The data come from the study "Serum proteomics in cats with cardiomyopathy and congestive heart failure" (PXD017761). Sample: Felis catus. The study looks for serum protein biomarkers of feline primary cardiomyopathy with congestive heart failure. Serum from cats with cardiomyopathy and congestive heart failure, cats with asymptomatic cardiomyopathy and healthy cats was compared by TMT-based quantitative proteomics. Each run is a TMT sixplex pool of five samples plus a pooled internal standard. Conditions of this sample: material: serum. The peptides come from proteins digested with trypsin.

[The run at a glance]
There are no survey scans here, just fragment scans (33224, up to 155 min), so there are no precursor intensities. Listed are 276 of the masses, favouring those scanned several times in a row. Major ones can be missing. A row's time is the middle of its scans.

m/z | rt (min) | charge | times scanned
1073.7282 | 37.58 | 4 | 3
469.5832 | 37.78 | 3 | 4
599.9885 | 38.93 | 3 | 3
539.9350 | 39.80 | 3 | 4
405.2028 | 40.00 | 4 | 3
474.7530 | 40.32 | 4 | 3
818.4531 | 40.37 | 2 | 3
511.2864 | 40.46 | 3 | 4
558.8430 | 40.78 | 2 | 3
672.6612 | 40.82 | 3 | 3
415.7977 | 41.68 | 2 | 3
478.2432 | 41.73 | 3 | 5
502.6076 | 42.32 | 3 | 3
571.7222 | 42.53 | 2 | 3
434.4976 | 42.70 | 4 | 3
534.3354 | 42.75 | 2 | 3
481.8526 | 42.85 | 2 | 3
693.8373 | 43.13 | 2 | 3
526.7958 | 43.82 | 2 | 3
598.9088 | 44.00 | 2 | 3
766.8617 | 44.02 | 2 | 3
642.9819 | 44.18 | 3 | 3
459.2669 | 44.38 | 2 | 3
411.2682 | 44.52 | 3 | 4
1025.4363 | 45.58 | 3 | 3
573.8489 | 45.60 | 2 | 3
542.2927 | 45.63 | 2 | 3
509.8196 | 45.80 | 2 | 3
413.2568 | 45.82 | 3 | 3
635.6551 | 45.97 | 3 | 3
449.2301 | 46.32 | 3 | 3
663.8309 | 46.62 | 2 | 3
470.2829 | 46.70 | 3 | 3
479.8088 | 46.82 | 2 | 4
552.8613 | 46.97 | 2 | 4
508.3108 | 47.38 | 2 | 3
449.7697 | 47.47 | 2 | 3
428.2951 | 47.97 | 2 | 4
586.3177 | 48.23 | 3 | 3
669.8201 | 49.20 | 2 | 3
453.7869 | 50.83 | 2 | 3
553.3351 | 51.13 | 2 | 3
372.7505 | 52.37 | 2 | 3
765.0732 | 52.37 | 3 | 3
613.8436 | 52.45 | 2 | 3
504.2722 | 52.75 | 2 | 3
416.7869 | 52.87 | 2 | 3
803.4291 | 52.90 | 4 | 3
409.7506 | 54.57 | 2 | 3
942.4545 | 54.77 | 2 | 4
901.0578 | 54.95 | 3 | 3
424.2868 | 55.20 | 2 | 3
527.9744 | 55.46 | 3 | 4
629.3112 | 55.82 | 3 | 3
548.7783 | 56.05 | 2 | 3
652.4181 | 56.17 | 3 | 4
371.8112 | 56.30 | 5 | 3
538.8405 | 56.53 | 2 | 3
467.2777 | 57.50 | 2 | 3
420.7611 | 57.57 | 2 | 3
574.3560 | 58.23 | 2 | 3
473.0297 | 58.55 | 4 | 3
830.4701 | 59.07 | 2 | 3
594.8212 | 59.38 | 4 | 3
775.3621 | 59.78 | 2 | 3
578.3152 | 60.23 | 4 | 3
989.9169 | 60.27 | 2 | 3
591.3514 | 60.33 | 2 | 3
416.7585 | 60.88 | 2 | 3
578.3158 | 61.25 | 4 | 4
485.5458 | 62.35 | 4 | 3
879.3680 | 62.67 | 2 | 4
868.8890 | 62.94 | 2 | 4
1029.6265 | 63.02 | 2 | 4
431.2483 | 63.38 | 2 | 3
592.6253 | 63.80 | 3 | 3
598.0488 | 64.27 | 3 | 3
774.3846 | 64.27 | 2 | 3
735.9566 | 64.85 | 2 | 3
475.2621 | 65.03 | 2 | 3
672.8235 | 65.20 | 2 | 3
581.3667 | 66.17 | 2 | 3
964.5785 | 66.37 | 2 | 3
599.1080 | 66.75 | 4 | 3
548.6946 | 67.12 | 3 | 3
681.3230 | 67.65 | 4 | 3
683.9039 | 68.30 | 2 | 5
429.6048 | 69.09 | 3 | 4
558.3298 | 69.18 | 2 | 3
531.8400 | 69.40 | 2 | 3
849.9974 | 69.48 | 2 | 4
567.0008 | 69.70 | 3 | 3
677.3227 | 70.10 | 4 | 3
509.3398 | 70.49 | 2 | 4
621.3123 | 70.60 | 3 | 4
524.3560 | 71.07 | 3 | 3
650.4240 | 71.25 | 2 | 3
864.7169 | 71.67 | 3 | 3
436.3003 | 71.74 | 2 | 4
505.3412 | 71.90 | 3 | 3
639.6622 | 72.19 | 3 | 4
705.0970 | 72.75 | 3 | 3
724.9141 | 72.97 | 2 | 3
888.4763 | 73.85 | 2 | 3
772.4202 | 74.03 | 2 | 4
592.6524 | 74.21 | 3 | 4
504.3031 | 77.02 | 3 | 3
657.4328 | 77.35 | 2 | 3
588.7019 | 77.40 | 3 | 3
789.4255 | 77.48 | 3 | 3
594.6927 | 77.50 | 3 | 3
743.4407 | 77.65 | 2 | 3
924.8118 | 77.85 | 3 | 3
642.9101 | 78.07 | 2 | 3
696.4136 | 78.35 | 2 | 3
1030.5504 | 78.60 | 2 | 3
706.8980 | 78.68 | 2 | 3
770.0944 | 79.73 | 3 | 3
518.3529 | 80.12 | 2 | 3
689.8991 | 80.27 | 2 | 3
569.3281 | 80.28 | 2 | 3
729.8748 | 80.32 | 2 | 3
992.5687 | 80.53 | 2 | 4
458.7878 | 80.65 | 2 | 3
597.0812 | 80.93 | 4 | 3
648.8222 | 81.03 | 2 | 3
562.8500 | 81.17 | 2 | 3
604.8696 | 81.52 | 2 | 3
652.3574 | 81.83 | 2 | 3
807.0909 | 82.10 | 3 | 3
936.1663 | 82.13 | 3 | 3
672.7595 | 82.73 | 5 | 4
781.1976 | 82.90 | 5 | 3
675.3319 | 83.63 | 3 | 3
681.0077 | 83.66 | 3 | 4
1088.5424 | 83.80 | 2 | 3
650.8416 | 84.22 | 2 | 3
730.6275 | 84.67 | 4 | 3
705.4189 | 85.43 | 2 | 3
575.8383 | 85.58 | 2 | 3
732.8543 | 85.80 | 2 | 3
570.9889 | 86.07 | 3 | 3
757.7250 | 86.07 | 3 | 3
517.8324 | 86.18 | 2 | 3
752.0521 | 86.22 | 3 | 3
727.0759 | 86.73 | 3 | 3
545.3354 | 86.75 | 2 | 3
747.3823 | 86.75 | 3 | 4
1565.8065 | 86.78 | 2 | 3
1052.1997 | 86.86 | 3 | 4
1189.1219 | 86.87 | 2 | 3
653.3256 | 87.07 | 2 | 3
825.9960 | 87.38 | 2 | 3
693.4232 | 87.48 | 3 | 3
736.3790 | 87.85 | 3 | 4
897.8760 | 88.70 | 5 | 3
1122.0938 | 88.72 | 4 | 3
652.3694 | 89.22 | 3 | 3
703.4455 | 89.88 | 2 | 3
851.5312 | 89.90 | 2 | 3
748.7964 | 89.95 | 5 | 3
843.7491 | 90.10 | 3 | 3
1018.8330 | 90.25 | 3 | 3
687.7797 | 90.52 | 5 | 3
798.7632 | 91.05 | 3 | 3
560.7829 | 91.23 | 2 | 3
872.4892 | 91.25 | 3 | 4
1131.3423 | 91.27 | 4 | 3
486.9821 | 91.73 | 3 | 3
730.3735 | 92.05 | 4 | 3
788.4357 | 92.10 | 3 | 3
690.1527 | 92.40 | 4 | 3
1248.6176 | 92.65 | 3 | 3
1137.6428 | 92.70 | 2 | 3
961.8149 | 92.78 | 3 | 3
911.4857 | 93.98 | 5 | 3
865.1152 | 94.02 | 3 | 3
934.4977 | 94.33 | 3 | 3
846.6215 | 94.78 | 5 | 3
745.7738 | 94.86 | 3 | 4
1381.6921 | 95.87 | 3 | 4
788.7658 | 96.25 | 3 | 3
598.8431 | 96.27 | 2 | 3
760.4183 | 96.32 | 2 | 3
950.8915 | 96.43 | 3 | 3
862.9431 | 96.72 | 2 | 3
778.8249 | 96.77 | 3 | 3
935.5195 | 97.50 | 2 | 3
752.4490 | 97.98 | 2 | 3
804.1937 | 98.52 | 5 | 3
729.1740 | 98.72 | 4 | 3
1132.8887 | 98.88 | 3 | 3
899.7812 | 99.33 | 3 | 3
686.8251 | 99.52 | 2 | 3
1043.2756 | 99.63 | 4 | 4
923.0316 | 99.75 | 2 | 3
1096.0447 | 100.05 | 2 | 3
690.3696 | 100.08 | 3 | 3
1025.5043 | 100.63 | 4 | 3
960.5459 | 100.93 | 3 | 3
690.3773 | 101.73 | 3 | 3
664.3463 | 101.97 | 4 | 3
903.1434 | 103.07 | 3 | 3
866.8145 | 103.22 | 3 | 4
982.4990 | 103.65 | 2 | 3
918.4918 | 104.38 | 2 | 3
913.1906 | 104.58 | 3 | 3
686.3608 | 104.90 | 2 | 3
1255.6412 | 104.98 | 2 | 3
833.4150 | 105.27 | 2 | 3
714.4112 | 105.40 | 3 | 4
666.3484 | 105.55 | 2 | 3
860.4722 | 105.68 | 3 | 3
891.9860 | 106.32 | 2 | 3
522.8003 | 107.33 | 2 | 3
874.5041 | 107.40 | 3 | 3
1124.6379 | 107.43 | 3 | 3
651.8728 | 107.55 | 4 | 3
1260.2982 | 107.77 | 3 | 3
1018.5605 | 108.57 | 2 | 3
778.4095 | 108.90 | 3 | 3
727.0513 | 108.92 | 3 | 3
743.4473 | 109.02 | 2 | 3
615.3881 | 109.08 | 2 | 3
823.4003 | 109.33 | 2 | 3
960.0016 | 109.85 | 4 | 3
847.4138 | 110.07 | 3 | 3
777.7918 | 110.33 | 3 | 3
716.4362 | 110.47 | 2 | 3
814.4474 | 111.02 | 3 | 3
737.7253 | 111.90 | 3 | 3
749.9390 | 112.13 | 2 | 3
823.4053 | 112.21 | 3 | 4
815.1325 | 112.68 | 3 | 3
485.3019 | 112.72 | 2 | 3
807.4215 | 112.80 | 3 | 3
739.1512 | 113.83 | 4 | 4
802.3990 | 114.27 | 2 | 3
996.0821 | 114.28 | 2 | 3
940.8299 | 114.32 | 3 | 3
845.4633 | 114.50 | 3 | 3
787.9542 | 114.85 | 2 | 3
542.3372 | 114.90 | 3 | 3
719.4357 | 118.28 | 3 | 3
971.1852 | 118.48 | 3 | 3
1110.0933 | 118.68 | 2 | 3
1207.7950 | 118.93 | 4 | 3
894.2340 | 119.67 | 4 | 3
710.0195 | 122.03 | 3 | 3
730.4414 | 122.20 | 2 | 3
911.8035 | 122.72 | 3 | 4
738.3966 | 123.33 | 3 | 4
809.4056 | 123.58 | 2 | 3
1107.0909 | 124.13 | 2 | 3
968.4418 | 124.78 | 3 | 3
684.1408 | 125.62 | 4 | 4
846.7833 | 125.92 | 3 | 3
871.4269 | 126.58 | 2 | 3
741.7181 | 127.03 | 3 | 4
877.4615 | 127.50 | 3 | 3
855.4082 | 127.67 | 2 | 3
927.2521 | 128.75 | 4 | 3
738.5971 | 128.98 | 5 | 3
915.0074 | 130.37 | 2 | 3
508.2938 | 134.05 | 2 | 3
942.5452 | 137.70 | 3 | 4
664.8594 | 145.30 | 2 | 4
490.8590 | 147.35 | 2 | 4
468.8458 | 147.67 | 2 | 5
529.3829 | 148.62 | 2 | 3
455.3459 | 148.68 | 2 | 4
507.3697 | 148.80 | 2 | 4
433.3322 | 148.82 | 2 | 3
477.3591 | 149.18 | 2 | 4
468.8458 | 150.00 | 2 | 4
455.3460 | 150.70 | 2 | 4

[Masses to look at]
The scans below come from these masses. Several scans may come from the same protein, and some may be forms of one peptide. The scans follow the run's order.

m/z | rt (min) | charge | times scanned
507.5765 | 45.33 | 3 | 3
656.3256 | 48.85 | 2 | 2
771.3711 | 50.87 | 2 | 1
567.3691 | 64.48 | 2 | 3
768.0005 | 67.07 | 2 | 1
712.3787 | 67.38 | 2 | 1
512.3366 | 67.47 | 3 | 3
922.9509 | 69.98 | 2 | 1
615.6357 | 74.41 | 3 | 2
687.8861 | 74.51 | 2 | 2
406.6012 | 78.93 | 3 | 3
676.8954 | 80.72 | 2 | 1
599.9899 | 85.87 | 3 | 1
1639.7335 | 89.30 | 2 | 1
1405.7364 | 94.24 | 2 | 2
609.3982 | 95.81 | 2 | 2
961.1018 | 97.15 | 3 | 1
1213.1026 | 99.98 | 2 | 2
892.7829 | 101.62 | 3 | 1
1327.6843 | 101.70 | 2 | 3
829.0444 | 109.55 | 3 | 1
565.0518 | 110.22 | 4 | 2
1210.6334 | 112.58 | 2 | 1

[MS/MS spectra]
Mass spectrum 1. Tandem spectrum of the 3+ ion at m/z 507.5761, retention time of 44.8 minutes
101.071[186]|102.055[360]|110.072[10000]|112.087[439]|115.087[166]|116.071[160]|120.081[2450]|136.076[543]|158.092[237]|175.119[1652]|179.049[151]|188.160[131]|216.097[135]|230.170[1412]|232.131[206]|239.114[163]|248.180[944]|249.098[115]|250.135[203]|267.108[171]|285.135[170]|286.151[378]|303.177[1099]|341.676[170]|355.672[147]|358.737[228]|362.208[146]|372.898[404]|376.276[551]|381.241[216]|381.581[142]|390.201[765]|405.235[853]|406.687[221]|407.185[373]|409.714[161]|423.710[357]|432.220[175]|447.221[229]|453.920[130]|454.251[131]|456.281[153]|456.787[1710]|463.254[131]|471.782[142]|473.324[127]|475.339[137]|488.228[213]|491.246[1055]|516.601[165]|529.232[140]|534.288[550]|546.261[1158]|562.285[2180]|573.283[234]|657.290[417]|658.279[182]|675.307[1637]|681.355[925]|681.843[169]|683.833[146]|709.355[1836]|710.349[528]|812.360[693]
Top hit: [+229.1629]-C[+57.0215]TAFHENEQR
How sure: high
Peak identities:
- 101.071: Imm-Q
- 102.055: Imm-E
- 110.072: Imm-H
- 112.087: Imm-R-NH3
- 120.081: Imm-F
- 158.092: y1-NH3
- 175.119: y1
- 230.170: cleaved tag
- 239.114: internal HE-CO
- 249.098: internal HE-H2O
- 267.108: internal HE
- 285.135: internal FH
- 286.151: y2-NH3
- 303.177: y2
- 362.208: a1
- 390.201: b1
- 406.687: y6²⁺
- 423.710: b5²⁺
- 432.220: y3
- 463.254: a2
- 488.228: b6²⁺
- 491.246: b2
- 529.232: y4-NH3
- 534.288: a3
- 546.261: y4
- 562.285: b3
- 657.290: y5-H2O
- 658.279: y5-NH3
- 675.307: y5
- 681.355: a4
- 709.355: b4
- 812.360: y6

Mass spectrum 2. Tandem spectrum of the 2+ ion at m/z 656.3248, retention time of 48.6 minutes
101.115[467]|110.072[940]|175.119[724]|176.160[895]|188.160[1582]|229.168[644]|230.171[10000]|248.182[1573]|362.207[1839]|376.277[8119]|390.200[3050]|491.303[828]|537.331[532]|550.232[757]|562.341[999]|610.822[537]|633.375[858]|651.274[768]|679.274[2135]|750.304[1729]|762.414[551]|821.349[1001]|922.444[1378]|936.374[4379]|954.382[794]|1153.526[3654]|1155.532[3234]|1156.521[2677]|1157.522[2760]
Top hit: [+229.1629]-C[+57.0215]C[+57.0215]EAADK[+229.1629]
How sure: high
Peak identities:
- 230.171: cleaved tag
- 362.207: a1
- 376.277: y1
- 390.200: b1
- 491.303: y2
- 550.232: b2
- 562.341: y3
- 633.375: y4
- 651.274: a3
- 679.274: b3
- 750.304: b4
- 762.414: y5
- 821.349: b5
- 922.444: y6
- 936.374: b6

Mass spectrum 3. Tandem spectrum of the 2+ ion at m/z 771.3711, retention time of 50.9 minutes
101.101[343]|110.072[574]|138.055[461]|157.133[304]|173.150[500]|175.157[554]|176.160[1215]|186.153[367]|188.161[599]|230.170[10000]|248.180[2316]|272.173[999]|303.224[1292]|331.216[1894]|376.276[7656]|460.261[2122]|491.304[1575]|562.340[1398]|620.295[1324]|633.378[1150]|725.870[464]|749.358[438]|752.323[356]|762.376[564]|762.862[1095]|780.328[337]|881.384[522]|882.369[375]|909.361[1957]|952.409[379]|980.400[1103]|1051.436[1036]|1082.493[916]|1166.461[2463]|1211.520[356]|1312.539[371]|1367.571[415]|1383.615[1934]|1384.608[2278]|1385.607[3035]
Relative to scan 2, this peptide measures about 230.09 Da heavier. Recurring here: scan 2's y1, y2, y3 and y4. Shifted by that mass: that scan's b1 to 620.295 (b3 here), b2 to 780.328 (b4 here), b3 to 909.361 (b5 here), b4 to 980.400 (b6 here), b5 to 1051.436 (b7 here).
Top hit: [+229.1629]-TEC[+57.0215]C[+57.0215]EAADK[+229.1629]
How sure: high
Peak identities:
- 230.170: cleaved tag
- 303.224: a1
- 331.216: b1
- 376.276: y1
- 460.261: b2
- 491.304: y2
- 562.340: y3
- 620.295: b3
- 633.378: y4
- 752.323: a4
- 762.376: precursor-H2O²⁺
- 762.862: precursor-NH3²⁺
- 780.328: b4
- 909.361: b5
- 952.409: a6
- 980.400: b6
- 1051.436: b7
- 1082.493: y7
- 1166.461: b8
- 1211.520: y8

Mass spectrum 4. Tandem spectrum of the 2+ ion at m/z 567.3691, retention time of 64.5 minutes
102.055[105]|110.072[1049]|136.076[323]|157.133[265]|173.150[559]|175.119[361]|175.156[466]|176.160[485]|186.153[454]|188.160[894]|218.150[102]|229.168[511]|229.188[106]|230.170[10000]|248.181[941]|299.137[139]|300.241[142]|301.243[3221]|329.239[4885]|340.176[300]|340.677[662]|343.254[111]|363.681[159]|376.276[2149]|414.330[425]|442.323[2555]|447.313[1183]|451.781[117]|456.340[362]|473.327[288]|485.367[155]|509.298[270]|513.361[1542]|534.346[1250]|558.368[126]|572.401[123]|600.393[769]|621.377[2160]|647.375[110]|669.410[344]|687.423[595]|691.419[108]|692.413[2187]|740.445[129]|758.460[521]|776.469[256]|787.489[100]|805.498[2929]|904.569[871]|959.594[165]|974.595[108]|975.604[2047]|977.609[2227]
Top hit: [+229.1629]-VLASSAK[+229.1629]
How sure: high
Peak identities:
- 230.170: cleaved tag
- 301.243: a1
- 329.239: b1
- 376.276: y1
- 414.330: a2
- 442.323: b2
- 447.313: y2
- 485.367: a3
- 513.361: b3
- 534.346: y3
- 558.368: precursor-H2O²⁺
- 572.401: a4
- 600.393: b4
- 621.377: y4
- 669.410: b5-H2O
- 687.423: b5
- 692.413: y5
- 740.445: b6-H2O
- 758.460: b6
- 787.489: y6-H2O
- 805.498: y6

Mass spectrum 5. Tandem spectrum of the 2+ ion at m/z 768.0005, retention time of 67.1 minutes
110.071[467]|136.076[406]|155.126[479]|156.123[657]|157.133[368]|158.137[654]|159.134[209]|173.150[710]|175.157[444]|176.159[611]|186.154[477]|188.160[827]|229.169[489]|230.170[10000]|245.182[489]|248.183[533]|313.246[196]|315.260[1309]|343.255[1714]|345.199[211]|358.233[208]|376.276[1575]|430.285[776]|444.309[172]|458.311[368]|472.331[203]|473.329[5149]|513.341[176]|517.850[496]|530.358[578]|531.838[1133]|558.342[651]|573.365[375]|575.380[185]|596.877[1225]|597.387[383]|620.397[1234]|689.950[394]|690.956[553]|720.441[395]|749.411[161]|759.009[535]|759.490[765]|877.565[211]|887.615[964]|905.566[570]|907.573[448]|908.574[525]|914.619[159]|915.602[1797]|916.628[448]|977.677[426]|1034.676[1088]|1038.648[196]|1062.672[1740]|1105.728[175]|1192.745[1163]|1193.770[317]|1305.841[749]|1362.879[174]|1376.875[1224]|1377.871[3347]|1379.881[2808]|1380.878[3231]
Top hit: [+229.1629]-LSQK[+229.1629]FPK[+229.1629]
How sure: high
Peak identities:
- 230.170: cleaved tag
- 315.260: a1
- 343.255: b1
- 376.276: y1
- 430.285: b2
- 473.329: y2
- 531.838: b5²⁺
- 558.342: b3
- 596.877: y6²⁺
- 620.397: y3
- 759.490: precursor-NH3²⁺
- 915.602: b4
- 1034.676: a5
- 1062.672: b5
- 1192.745: y6

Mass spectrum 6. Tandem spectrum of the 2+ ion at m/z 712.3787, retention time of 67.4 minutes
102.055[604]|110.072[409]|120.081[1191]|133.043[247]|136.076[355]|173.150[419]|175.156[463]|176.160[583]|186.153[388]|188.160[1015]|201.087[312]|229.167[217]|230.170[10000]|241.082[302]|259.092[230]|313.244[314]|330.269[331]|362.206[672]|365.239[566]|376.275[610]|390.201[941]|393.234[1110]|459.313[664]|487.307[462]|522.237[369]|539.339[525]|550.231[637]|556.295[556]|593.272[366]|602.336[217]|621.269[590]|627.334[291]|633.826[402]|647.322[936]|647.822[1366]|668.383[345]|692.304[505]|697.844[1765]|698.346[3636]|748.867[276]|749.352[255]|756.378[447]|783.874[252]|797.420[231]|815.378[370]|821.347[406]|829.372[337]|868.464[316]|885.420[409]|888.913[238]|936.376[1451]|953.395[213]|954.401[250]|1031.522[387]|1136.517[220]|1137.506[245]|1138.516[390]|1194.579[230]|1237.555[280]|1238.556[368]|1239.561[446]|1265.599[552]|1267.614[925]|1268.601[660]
Top hit: [+229.1629]-YYAEEYK[+229.1629]
How sure: fairly high
Peak identities:
- 102.055: Imm-E
- 136.076: Imm-Y
- 230.170: cleaved tag
- 365.239: a1
- 376.275: y1
- 393.234: b1
- 539.339: y2
- 556.295: b2
- 627.334: b3
- 668.383: y3
- 756.378: b4
- 797.420: y4
- 868.464: y5
- 885.420: b5
- 1031.522: y6

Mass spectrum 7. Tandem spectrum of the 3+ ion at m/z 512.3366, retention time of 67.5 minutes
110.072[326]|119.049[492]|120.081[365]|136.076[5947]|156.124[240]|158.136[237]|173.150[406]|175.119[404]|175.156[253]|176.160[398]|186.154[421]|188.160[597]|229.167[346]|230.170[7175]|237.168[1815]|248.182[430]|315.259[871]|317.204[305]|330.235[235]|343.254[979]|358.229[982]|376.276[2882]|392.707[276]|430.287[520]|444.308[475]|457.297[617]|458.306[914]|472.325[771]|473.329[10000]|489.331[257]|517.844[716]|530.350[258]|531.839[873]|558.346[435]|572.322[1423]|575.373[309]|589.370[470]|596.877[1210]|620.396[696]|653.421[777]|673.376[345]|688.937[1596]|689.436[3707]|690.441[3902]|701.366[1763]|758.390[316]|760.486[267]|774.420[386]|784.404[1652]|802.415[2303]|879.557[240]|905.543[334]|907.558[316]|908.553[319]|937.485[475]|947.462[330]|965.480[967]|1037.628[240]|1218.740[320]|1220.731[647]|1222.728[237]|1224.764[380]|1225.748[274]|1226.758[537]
Same neutral mass as scan 5, at another charge and at about the same time. Recurring here: that scan's b1, b2, b3, b5²⁺, y1, y2, y3 and y6²⁺.
Top hit: [+229.1629]-LSQK[+229.1629]FPK[+229.1629]
How sure: high
Peak identities:
- 120.081: Imm-F
- 230.170: cleaved tag
- 237.168: y2²⁺
- 315.259: a1
- 343.254: b1
- 376.276: y1
- 430.287: b2
- 458.306: b4²⁺
- 473.329: y2
- 489.331: y4²⁺
- 530.350: a3
- 531.839: b5²⁺
- 558.346: b3
- 596.877: y6²⁺
- 620.396: y3

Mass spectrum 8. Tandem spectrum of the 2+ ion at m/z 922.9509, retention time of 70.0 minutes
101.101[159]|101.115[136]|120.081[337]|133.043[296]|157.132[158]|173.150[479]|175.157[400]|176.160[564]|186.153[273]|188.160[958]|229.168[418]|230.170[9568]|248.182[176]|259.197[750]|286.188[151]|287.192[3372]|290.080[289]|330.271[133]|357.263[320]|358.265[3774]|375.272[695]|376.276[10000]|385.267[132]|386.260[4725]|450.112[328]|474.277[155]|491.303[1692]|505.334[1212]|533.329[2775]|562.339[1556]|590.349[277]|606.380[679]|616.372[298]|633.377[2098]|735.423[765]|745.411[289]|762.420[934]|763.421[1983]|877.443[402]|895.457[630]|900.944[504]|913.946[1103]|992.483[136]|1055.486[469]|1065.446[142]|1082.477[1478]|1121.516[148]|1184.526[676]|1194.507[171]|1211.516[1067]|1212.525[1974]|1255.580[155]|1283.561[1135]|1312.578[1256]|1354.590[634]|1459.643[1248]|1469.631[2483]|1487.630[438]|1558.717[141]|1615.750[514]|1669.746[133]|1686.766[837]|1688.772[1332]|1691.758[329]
Relative to scan 3, this peptide measures about 303.16 Da heavier. Shared peaks include that scan's y1, y2, y3, y4, y7 and y8. Moved by the same mass: scan 3's b2 to 763.421 (b5 here), b5 to 1212.525 (b8 here), b6 to 1283.561 (b9 here), b7 to 1354.590 (b10 here), b8 to 1469.631 (b11 here).
Top hit: [+229.1629]-GVFTEC[+57.0215]C[+57.0215]EAADK[+229.1629]
How sure: high
Peak identities:
- 120.081: Imm-F
- 133.043: Imm-C(cam)
- 230.170: cleaved tag
- 259.197: a1
- 287.192: b1
- 290.080: internal EC[+57.0215]
- 358.265: a2
- 376.276: y1
- 386.260: b2
- 450.112: internal EC[+57.0215]C[+57.0215]
- 474.277: y2-NH3
- 491.303: y2
- 505.334: a3
- 533.329: b3
- 562.339: y3
- 616.372: b4-H2O
- 633.377: y4
- 735.423: a5
- 745.411: b5-H2O
- 762.420: y5
- 763.421: b5
- 913.946: precursor-H2O²⁺
- 1065.446: y7-NH3
- 1082.477: y7
- 1184.526: a8
- 1194.507: b8-H2O
- 1211.516: y8
- 1212.525: b8
- 1283.561: b9
- 1312.578: y9
- 1354.590: b10
- 1459.643: y10
- 1469.631: b11
- 1558.717: y11

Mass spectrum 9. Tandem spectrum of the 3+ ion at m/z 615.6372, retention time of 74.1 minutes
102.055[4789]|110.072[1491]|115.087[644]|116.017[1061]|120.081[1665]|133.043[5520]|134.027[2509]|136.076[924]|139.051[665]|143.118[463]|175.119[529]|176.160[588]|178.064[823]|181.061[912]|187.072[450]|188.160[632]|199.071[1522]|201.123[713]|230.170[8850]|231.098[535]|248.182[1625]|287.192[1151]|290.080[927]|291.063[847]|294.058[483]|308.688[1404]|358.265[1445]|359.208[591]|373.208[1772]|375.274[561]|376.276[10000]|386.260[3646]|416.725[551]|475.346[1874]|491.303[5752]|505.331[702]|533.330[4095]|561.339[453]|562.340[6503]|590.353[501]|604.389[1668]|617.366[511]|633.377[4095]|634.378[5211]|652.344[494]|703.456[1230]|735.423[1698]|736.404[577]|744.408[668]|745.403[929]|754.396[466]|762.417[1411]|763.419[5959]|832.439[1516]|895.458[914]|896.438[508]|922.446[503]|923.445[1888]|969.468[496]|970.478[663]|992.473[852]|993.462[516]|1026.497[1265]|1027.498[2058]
Same neutral mass as scan 8, in a different charge state, but 4 min later. Shared peaks include scan 8's b2, b3, b5, y1, y2, y3, y4 and y5.
Top hit: [+229.1629]-GVFTEC[+57.0215]C[+57.0215]EAADK[+229.1629]
How sure: high
Peak identities:
- 102.055: Imm-E
- 120.081: Imm-F
- 133.043: Imm-C(cam)
- 187.072: internal AD
- 230.170: cleaved tag
- 231.098: internal TE
- 287.192: b1
- 290.080: internal EC[+57.0215]
- 358.265: a2
- 376.276: y1
- 386.260: b2
- 491.303: y2
- 505.331: a3
- 533.330: b3
- 562.340: y3
- 633.377: y4
- 634.378: b4
- 735.423: a5
- 744.408: y5-H2O
- 745.403: b5-H2O
- 762.417: y5
- 763.419: b5
- 895.458: a6
- 922.446: y6
- 923.445: b6

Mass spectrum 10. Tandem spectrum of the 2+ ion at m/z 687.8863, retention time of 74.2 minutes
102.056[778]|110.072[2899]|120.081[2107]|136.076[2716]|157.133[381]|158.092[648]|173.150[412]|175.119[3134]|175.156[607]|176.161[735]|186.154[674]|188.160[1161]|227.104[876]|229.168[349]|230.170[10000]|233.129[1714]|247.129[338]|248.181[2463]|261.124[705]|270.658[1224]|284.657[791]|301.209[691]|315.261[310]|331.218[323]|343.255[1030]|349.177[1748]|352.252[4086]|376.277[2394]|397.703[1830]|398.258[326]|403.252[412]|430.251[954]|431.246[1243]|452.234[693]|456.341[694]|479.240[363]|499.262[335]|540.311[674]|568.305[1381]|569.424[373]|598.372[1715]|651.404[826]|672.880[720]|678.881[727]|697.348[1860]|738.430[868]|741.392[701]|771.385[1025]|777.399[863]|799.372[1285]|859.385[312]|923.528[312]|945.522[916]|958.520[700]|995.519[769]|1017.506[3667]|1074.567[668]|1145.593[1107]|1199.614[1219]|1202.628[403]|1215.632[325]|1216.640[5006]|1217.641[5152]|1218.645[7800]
Top hit: [+229.1629]-AEFAEISK[+229.1629] + a sodium ion in place of a proton (+21.982 Da) (site open)
How sure: very low
Peak identities:
- 102.056: Imm-E
- 120.081: Imm-F
- 230.170: cleaved tag
- 301.209: b1
- 376.277: y1
- 430.251: b2
- 678.881: precursor-H2O²⁺
- 771.385: a5
- 799.372: b5
- 945.522: y6
- 1074.567: y7

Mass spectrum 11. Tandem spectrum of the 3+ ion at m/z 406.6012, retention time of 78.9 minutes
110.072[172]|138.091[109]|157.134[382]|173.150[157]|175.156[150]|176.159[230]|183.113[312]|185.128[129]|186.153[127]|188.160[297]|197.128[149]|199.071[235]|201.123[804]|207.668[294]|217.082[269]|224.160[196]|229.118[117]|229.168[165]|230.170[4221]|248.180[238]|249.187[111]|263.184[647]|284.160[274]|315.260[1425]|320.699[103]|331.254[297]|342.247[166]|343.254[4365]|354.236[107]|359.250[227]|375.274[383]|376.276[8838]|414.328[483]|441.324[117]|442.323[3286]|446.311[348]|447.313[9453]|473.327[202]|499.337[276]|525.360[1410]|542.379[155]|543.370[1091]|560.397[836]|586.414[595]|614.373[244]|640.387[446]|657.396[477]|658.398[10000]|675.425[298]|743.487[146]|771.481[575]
Top hit: [+229.1629]-LVTDLAK[+229.1629]
How sure: high
Peak identities:
- 157.134: internal LA-CO
- 183.113: internal VT-H2O
- 185.128: internal LA
- 199.071: internal TD-H2O
- 201.123: internal VT
- 217.082: internal TD
- 224.160: y2²⁺
- 229.118: internal DL
- 230.170: cleaved tag
- 315.260: a1
- 343.254: b1
- 359.250: y1-NH3
- 376.276: y1
- 414.328: a2
- 442.323: b2
- 447.313: y2
- 525.360: b3-H2O
- 543.370: b3
- 560.397: y3
- 640.387: b4-H2O
- 658.398: b4
- 675.425: y4
- 743.487: a5
- 771.481: b5

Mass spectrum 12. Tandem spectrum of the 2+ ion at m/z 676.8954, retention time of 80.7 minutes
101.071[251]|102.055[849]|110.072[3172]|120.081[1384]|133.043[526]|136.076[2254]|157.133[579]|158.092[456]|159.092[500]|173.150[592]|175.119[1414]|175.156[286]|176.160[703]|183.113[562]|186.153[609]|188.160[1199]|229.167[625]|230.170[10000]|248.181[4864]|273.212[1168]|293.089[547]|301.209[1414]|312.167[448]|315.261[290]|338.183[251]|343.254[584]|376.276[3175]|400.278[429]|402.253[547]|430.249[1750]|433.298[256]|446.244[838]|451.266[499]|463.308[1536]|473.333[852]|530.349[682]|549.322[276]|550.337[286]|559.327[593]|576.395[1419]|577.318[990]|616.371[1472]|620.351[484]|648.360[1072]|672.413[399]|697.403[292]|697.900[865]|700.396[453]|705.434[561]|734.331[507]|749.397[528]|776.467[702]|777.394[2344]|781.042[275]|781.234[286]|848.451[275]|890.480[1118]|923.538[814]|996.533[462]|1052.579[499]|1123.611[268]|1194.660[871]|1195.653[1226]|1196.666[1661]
Top hit: [+229.1629]-AEFAEISK[+229.1629]
How sure: high
Peak identities:
- 102.055: Imm-E
- 120.081: Imm-F
- 230.170: cleaved tag
- 273.212: a1
- 301.209: b1
- 376.276: y1
- 402.253: a2
- 430.249: b2
- 463.308: y2
- 549.322: a3
- 576.395: y3
- 577.318: b3
- 648.360: b4
- 705.434: y4
- 776.467: y5
- 777.394: b5
- 890.480: b6
- 923.538: y6
- 1052.579: y7

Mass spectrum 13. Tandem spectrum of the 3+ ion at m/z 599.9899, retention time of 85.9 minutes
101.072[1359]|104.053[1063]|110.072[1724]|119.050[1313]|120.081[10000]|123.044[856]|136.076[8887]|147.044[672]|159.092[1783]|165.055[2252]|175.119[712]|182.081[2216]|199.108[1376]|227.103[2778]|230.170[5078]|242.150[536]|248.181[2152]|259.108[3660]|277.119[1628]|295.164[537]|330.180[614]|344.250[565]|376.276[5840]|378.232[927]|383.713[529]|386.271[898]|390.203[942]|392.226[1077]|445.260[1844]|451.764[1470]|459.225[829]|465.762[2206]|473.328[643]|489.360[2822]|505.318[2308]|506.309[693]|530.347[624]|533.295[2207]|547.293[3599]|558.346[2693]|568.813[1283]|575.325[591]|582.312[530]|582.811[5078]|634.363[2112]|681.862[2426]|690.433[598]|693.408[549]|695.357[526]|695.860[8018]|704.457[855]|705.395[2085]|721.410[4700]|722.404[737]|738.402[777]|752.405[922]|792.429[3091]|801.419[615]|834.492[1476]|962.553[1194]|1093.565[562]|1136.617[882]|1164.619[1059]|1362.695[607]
Top hit: [+229.1629]-RHPYFYAPELLY
How sure: high
Peak identities:
- 110.072: Imm-H
- 120.081: Imm-F
- 136.076: Imm-Y
- 182.081: y1
- 199.108: internal PE-CO
- 227.103: internal PE
- 230.170: cleaved tag
- 295.164: y2
- 383.713: b4-NH3²⁺
- 386.271: b1
- 392.226: b4²⁺
- 465.762: b5²⁺
- 505.318: b2-H2O
- 506.309: b2-NH3
- 547.293: b6²⁺
- 582.811: b7²⁺
- 695.860: b9²⁺
- 752.405: b10²⁺
- 1093.565: b6
- 1136.617: a7
- 1164.619: b7

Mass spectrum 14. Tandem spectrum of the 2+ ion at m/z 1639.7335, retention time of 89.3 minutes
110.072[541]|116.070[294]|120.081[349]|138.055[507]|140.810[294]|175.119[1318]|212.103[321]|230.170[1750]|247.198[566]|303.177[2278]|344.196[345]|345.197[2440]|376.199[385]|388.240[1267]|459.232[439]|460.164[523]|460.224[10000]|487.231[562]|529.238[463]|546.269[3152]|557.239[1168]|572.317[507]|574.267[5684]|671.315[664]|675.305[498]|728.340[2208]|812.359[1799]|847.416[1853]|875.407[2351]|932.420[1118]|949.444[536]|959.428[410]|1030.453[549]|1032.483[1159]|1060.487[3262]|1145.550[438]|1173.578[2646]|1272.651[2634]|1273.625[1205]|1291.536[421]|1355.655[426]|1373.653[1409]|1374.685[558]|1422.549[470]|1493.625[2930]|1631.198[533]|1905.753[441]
Against scan 1, this peptide measures about 1757.75 Da heavier. Shared peaks include that scan's y1, y2, y4, y5 and y6.
Top hit: [+229.1629]-DDNPGFGQLVTPEADAMC[+57.0215]TAFHENEQR
How sure: high
Peak identities:
- 110.072: Imm-H
- 120.081: Imm-F
- 175.119: y1
- 212.103: internal NP
- 230.170: cleaved tag
- 303.177: y2
- 345.197: b1
- 460.224: b2
- 487.231: internal PGFGQ
- 529.238: y4-NH3
- 546.269: y4
- 557.239: b3-NH3
- 574.267: b3
- 671.315: b4
- 675.305: y5
- 728.340: b5
- 812.359: y6
- 847.416: a6
- 875.407: b6
- 932.420: b7
- 959.428: y7
- 1030.453: y8
- 1060.487: b8
- 1173.578: b9
- 1272.651: b10
- 1291.536: y10
- 1355.655: b11-H2O
- 1493.625: y12
- 1631.198: precursor-NH3²⁺
- 1905.753: y16

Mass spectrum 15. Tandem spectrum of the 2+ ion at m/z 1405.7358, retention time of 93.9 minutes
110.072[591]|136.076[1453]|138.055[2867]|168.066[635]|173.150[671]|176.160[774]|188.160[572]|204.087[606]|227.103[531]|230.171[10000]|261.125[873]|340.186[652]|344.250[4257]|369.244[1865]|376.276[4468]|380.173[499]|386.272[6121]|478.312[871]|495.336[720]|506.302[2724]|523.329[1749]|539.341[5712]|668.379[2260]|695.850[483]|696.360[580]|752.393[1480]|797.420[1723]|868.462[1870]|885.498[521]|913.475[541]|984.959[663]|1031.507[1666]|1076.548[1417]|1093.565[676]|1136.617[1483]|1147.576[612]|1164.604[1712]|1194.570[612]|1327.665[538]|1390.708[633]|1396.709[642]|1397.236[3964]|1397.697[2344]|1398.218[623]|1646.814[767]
Compared with scan 13, this peptide measures about 1012.51 Da heavier. Recurring here: scan 13's b1, b6, b7, b9²⁺ and b10²⁺. Moved by the same mass: that scan's y1 to 1194.570 (y7 here).
Top hit: [+229.1629]-RHPYFYAPELLYYAEEYK[+229.1629]
How sure: high
Peak identities:
- 110.072: Imm-H
- 136.076: Imm-Y
- 227.103: internal PE
- 230.171: cleaved tag
- 340.186: internal PEL
- 376.276: y1
- 386.272: b1
- 495.336: a2
- 506.302: b2-NH3
- 523.329: b2
- 539.341: y2
- 668.379: y3
- 695.850: b9²⁺
- 752.393: b10²⁺
- 797.420: y4
- 868.462: y5
- 913.475: b5-NH3
- 1031.507: y6
- 1076.548: b6-NH3
- 1093.565: b6
- 1136.617: a7
- 1147.576: b7-NH3
- 1164.604: b7
- 1194.570: y7
- 1390.708: b9
- 1396.709: precursor-H2O²⁺
- 1397.236: precursor-NH3²⁺

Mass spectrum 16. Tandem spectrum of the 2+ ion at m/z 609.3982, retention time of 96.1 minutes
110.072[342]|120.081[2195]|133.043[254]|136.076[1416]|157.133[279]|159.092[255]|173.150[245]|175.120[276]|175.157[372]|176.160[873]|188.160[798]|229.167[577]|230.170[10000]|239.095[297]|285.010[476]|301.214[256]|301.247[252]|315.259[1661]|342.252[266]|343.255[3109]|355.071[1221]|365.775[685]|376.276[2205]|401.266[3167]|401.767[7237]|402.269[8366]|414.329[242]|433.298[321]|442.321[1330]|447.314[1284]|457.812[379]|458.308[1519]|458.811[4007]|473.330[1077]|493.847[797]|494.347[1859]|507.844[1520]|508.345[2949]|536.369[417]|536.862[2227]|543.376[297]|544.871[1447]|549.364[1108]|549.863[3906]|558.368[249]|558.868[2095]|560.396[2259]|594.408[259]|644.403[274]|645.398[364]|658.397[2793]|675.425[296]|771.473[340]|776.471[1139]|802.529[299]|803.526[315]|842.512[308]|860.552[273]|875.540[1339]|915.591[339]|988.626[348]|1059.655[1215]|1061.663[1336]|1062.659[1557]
Same neutral mass as scan 11, in a different charge state, but 17 min later. The peaks in common include that scan's b2, b3, b4, b5, y1, y2, y3 and y4.
Top hit: [+229.1629]-LVTDLAK[+229.1629]
How sure: high
Peak identities:
- 230.170: cleaved tag
- 315.259: a1
- 343.255: b1
- 376.276: y1
- 414.329: a2
- 442.321: b2
- 447.314: y2
- 543.376: b3
- 560.396: y3
- 658.397: b4
- 675.425: y4
- 771.473: b5
- 776.471: y5
- 842.512: b6
- 875.540: y6

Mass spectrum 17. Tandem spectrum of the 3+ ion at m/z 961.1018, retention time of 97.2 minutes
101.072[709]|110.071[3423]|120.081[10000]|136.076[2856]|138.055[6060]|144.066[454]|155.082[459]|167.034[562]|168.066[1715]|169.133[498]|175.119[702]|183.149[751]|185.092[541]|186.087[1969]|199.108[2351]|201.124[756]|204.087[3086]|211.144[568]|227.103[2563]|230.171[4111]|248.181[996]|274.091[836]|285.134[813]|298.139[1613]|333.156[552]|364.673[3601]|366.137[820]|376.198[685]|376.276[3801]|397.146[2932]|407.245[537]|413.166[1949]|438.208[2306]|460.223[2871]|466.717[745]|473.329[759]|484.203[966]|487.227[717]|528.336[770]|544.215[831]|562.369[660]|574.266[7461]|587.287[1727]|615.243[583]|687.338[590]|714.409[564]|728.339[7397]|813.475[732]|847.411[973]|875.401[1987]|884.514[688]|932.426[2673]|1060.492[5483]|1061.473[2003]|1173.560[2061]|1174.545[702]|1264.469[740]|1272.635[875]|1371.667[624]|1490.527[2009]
Against scan 14, this peptide measures about 397.17 Da lighter. Shared peaks include that scan's b2, b3, b5, b6, b7, b8, b9 and b10.
Top hit: [+229.1629]-DDNPGFGQLVTPEADAMC[+57.0215]TAFH[+15.9949]EN
How sure: low
Runners-up: [+229.1629]-DDNPGFGQLVTPEADAM[+15.9949]C[+57.0215]TAFHEN (very low)
Peak identities, taking the likeliest candidate:
- 101.072: Imm-Q
- 110.071: Imm-H
- 120.081: Imm-F
- 155.082: internal PG
- 186.087: internal GQ
- 199.108: internal TP
- 201.124: internal VT
- 227.103: internal PE
- 230.171: cleaved tag
- 298.139: internal PEA
- 333.156: internal FGQ
- 397.146: y3-H2O
- 413.166: internal PEAD
- 460.223: b2
- 484.203: internal PEADA
- 487.227: internal PGFGQ
- 544.215: y4-H2O
- 574.266: b3
- 615.243: y5-H2O
- 728.339: b5
- 847.411: a6
- 875.401: b6
- 932.426: b7
- 1060.492: b8
- 1173.560: b9
- 1264.469: y11-H2O
- 1272.635: b10

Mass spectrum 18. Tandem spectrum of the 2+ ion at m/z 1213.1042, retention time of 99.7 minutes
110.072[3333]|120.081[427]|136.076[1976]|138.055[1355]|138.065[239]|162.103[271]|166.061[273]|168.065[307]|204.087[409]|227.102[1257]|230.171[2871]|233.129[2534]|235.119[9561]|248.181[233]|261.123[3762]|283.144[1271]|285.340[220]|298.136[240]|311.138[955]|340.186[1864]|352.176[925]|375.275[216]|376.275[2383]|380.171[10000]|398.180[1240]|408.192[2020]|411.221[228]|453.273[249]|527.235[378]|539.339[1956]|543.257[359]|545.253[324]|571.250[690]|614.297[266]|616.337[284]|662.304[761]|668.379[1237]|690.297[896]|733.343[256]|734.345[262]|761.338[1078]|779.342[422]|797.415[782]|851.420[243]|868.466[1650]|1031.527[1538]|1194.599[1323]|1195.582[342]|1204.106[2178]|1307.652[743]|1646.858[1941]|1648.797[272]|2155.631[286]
Against scan 15, the neutral mass is about 385.26 Da lighter. Shared peaks include scan 15's y1, y2, y3, y4, y5 and y6. Shifted by that mass: scan 15's b7 to 779.342 (b6 here).
Top hit: HPYFYAPELLYYAEEYK[+229.1629]
How sure: high
Peak identities:
- 110.072: Imm-H
- 120.081: Imm-F
- 136.076: Imm-Y
- 227.102: internal PE
- 230.171: cleaved tag
- 233.129: internal PY-CO
- 235.119: b2
- 261.123: internal PY
- 283.144: internal YF-CO
- 311.138: internal YF
- 340.186: internal PEL
- 376.275: y1
- 380.171: b3-H2O
- 398.180: b3
- 408.192: internal PYF
- 411.221: internal APEL
- 453.273: internal PELL
- 527.235: b4-H2O
- 539.339: y2
- 545.253: b4
- 616.337: internal PELLY
- 668.379: y3
- 690.297: b5-H2O
- 761.338: b6-H2O
- 779.342: b6
- 797.415: y4
- 851.420: y5-NH3
- 868.466: y5
- 1031.527: y6
- 1194.599: y7
- 1204.106: precursor-H2O²⁺
- 1307.652: y8
- 1646.858: y11

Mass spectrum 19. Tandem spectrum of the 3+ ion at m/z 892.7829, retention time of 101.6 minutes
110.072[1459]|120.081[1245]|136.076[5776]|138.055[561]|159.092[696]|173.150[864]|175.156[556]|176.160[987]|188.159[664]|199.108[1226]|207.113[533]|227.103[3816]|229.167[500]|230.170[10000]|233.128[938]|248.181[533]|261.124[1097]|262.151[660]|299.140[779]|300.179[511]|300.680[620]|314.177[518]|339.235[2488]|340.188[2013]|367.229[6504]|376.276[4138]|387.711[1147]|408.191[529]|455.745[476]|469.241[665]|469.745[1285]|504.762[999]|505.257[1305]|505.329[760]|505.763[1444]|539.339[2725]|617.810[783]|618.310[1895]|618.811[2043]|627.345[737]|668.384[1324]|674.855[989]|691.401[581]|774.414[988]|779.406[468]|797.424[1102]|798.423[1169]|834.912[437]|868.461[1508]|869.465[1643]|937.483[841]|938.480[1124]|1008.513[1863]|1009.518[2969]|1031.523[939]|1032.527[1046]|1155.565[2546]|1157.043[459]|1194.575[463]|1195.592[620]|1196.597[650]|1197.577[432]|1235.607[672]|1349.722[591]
Top hit: no peptide assigned

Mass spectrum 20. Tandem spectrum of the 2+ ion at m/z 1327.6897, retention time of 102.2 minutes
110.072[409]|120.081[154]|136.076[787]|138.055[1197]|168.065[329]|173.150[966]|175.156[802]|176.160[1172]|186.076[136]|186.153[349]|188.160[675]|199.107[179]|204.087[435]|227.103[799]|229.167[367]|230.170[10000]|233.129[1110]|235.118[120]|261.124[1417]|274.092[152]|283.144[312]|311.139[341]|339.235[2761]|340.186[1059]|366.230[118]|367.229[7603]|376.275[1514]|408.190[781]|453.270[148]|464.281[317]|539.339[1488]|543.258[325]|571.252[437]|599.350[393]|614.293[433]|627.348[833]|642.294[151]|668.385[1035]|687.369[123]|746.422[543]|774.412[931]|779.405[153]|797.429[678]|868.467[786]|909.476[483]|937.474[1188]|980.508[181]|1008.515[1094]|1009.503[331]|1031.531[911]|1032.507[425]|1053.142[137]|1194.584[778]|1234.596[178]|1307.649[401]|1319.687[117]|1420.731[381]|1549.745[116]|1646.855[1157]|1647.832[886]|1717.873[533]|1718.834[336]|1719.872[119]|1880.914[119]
Compared with scan 18, this peptide measures about 229.17 Da heavier. Shared peaks include scan 18's y2, y3, y4, y5, y6, y7, y8 and y11. Shifted by that mass: that scan's b2 to 464.281, b3 to 627.348, b4 to 774.412, b6 to 1008.515.
Top hit: [+229.1629]-HPYFYAPELLYYAEEYK[+229.1629]
How sure: high
Peak identities:
- 110.072: Imm-H
- 120.081: Imm-F
- 136.076: Imm-Y
- 199.107: internal PE-CO
- 227.103: internal PE
- 230.170: cleaved tag
- 233.129: internal PY-CO
- 261.124: internal PY
- 283.144: internal YF-CO
- 311.139: internal YF
- 339.235: a1
- 340.186: internal PEL
- 367.229: b1
- 376.275: y1
- 408.190: internal PYF
- 453.270: internal PELL
- 464.281: b2
- 539.339: y2
- 571.252: internal PYFY
- 599.350: a3
- 627.348: b3
- 642.294: internal PYFYA
- 668.385: y3
- 746.422: a4
- 774.412: b4
- 779.405: y4-H2O
- 797.429: y4
- 868.467: y5
- 909.476: a5
- 937.474: b5
- 1008.515: b6
- 1031.531: y6
- 1194.584: y7
- 1234.596: b8
- 1307.649: y8
- 1420.731: y9
- 1646.855: y11
- 1717.873: y12
- 1880.914: y13

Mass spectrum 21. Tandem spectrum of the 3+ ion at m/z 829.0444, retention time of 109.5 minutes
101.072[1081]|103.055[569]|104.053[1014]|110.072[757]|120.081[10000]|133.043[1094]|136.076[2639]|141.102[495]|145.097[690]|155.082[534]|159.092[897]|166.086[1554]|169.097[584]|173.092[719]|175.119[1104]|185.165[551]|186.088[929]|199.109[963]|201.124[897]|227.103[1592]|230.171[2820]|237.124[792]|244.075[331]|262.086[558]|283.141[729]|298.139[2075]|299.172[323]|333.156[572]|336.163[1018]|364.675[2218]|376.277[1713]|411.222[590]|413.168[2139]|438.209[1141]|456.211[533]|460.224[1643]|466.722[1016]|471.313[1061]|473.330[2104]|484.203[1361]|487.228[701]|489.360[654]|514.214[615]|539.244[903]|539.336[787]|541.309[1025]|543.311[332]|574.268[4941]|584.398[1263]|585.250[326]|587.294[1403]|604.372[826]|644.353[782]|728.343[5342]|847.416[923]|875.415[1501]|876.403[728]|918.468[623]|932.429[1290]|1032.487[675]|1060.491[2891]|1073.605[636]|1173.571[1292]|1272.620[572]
Against scan 14, this peptide measures about 793.34 Da lighter. The peaks in common include that scan's b2, b3, b5, b6, b7, b8 and b9. Moved by the same mass: scan 14's y7 to 166.086 (y1 here).
Top hit: [+229.1629]-DDNPGFGQLVTPEADAMC[+57.0215]TAF
How sure: high
Peak identities:
- 101.072: Imm-Q
- 104.053: Imm-M
- 120.081: Imm-F
- 133.043: Imm-C(cam)
- 166.086: y1
- 230.171: cleaved tag
- 237.124: y2
- 298.139: internal PEA
- 299.172: internal GQL
- 333.156: internal FGQ
- 413.168: internal PEAD
- 460.224: b2
- 484.203: internal PEADA
- 487.228: internal PGFGQ
- 574.268: b3
- 728.343: b5
- 847.416: a6
- 875.415: b6
- 932.429: b7
- 1060.491: b8
- 1173.571: b9

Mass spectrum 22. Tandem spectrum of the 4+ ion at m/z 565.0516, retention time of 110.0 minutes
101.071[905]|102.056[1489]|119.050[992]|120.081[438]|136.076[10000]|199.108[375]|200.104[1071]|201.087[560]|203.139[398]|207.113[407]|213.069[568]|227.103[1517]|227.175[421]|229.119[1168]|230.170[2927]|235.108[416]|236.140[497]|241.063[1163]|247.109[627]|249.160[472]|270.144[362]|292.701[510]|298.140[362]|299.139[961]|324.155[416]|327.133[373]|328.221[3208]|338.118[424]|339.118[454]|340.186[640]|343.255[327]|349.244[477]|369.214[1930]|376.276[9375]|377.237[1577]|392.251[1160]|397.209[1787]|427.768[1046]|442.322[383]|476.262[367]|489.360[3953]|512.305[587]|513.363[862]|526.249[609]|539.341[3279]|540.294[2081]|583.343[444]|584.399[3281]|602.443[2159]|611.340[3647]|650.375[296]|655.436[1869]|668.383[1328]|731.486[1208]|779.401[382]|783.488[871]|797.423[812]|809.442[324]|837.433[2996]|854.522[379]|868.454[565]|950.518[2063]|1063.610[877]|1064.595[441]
Relative to scan 18, this peptide measures about 168.02 Da lighter. Shared peaks include scan 18's y1, y2, y3, y4 and y5. Shifted by that mass: scan 18's b4 to 377.237 (b1 here), b6 to 611.340 (b3 here).
Top hit: [+229.1629]-FYAPELLYYAEEYK[+229.1629]
How sure: high
Peak identities:
- 102.056: Imm-E
- 120.081: Imm-F
- 136.076: Imm-Y
- 199.108: internal PE-CO
- 201.087: internal AE
- 207.113: internal YA-CO
- 227.103: internal PE
- 227.175: internal LL
- 230.170: cleaved tag
- 235.108: internal YA
- 298.140: internal APE
- 299.139: internal YY-CO
- 327.133: internal YY
- 340.186: internal PEL
- 349.244: a1
- 376.276: y1
- 377.237: b1
- 512.305: a2
- 539.341: y2
- 583.343: a3
- 611.340: b3
- 650.375: y3-H2O
- 668.383: y3
- 779.401: internal PELLYY
- 797.423: y4
- 809.442: a5
- 837.433: b5
- 868.454: y5
- 950.518: b6
- 1063.610: b7

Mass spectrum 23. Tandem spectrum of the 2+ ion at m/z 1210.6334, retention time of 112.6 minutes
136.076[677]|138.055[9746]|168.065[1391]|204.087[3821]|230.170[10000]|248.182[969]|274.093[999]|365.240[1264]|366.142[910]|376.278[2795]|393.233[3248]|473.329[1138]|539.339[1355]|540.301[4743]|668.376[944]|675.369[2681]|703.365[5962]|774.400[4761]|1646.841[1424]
Relative to scan 18, this peptide measures about 4.94 Da lighter. Shared peaks include that scan's y1, y2, y3 and y11. Moved by the same mass: that scan's b3 to 393.233 (b1 here), b4 to 540.301 (b2 here), b6 to 774.400 (b4 here).
Top hit: [+229.1629]-YFYAPELLYYAEEYK[+229.1629]
How sure: high
Peak identities:
- 136.076: Imm-Y
- 230.170: cleaved tag
- 365.240: a1
- 376.278: y1
- 393.233: b1
- 539.339: y2
- 540.301: b2
- 668.376: y3
- 675.369: a3
- 703.365: b3
- 774.400: b4
- 1646.841: y11

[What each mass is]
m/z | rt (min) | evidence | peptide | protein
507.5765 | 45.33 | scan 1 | [+229.1629]-C[+57.0215]TAFHENEQR | ALB
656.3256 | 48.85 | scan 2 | [+229.1629]-C[+57.0215]C[+57.0215]EAADK[+229.1629] | ALB
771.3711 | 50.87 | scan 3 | [+229.1629]-TEC[+57.0215]C[+57.0215]EAADK[+229.1629] | ALB
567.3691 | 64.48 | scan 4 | [+229.1629]-VLASSAK[+229.1629] | ALB
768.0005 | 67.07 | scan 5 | [+229.1629]-LSQK[+229.1629]FPK[+229.1629] | ALB
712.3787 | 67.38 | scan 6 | [+229.1629]-YYAEEYK[+229.1629] | ALB
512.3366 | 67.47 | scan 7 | [+229.1629]-LSQK[+229.1629]FPK[+229.1629] | ALB
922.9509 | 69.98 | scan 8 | [+229.1629]-GVFTEC[+57.0215]C[+57.0215]EAADK[+229.1629] | ALB
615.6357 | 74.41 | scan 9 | [+229.1629]-GVFTEC[+57.0215]C[+57.0215]EAADK[+229.1629] | ALB
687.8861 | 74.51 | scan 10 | [+229.1629]-AEFAEISK[+229.1629] with a sodium ion in place of a proton (+21.982 Da); the site is not settled (only a guess) | ALB, if the peptide is right
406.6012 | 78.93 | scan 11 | [+229.1629]-LVTDLAK[+229.1629] | ALB
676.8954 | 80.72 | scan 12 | [+229.1629]-AEFAEISK[+229.1629] | ALB
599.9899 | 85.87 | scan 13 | [+229.1629]-RHPYFYAPELLY | ALB
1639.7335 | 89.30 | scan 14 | [+229.1629]-DDNPGFGQLVTPEADAMC[+57.0215]TAFHENEQR | ALB
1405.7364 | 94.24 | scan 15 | [+229.1629]-RHPYFYAPELLYYAEEYK[+229.1629] | ALB
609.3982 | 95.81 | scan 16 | [+229.1629]-LVTDLAK[+229.1629] | ALB
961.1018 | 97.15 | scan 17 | [+229.1629]-DDNPGFGQLVTPEADAMC[+57.0215]TAFH[+15.9949]EN (uncertain) | ALB, if the peptide is right
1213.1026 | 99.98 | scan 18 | HPYFYAPELLYYAEEYK[+229.1629] | ALB
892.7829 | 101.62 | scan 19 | not assigned | -
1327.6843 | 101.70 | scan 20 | [+229.1629]-HPYFYAPELLYYAEEYK[+229.1629] | ALB
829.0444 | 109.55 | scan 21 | [+229.1629]-DDNPGFGQLVTPEADAMC[+57.0215]TAF | ALB
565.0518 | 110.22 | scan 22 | [+229.1629]-FYAPELLYYAEEYK[+229.1629] | ALB
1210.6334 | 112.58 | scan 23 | [+229.1629]-YFYAPELLYYAEEYK[+229.1629] | ALB

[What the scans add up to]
- Scans 1, 2, 3, 4, 5, 6, 7, 8, 9, 11, 12, 13, 14, 15, 16, 18, 20, 21, 22 and 23: 16 peptides of Albumin (ALB, P49064). These scans cover residues 131-157, 169-198, 213-219 and 243-264 of its 608 residues. Scans 10 and 17 may belong here too.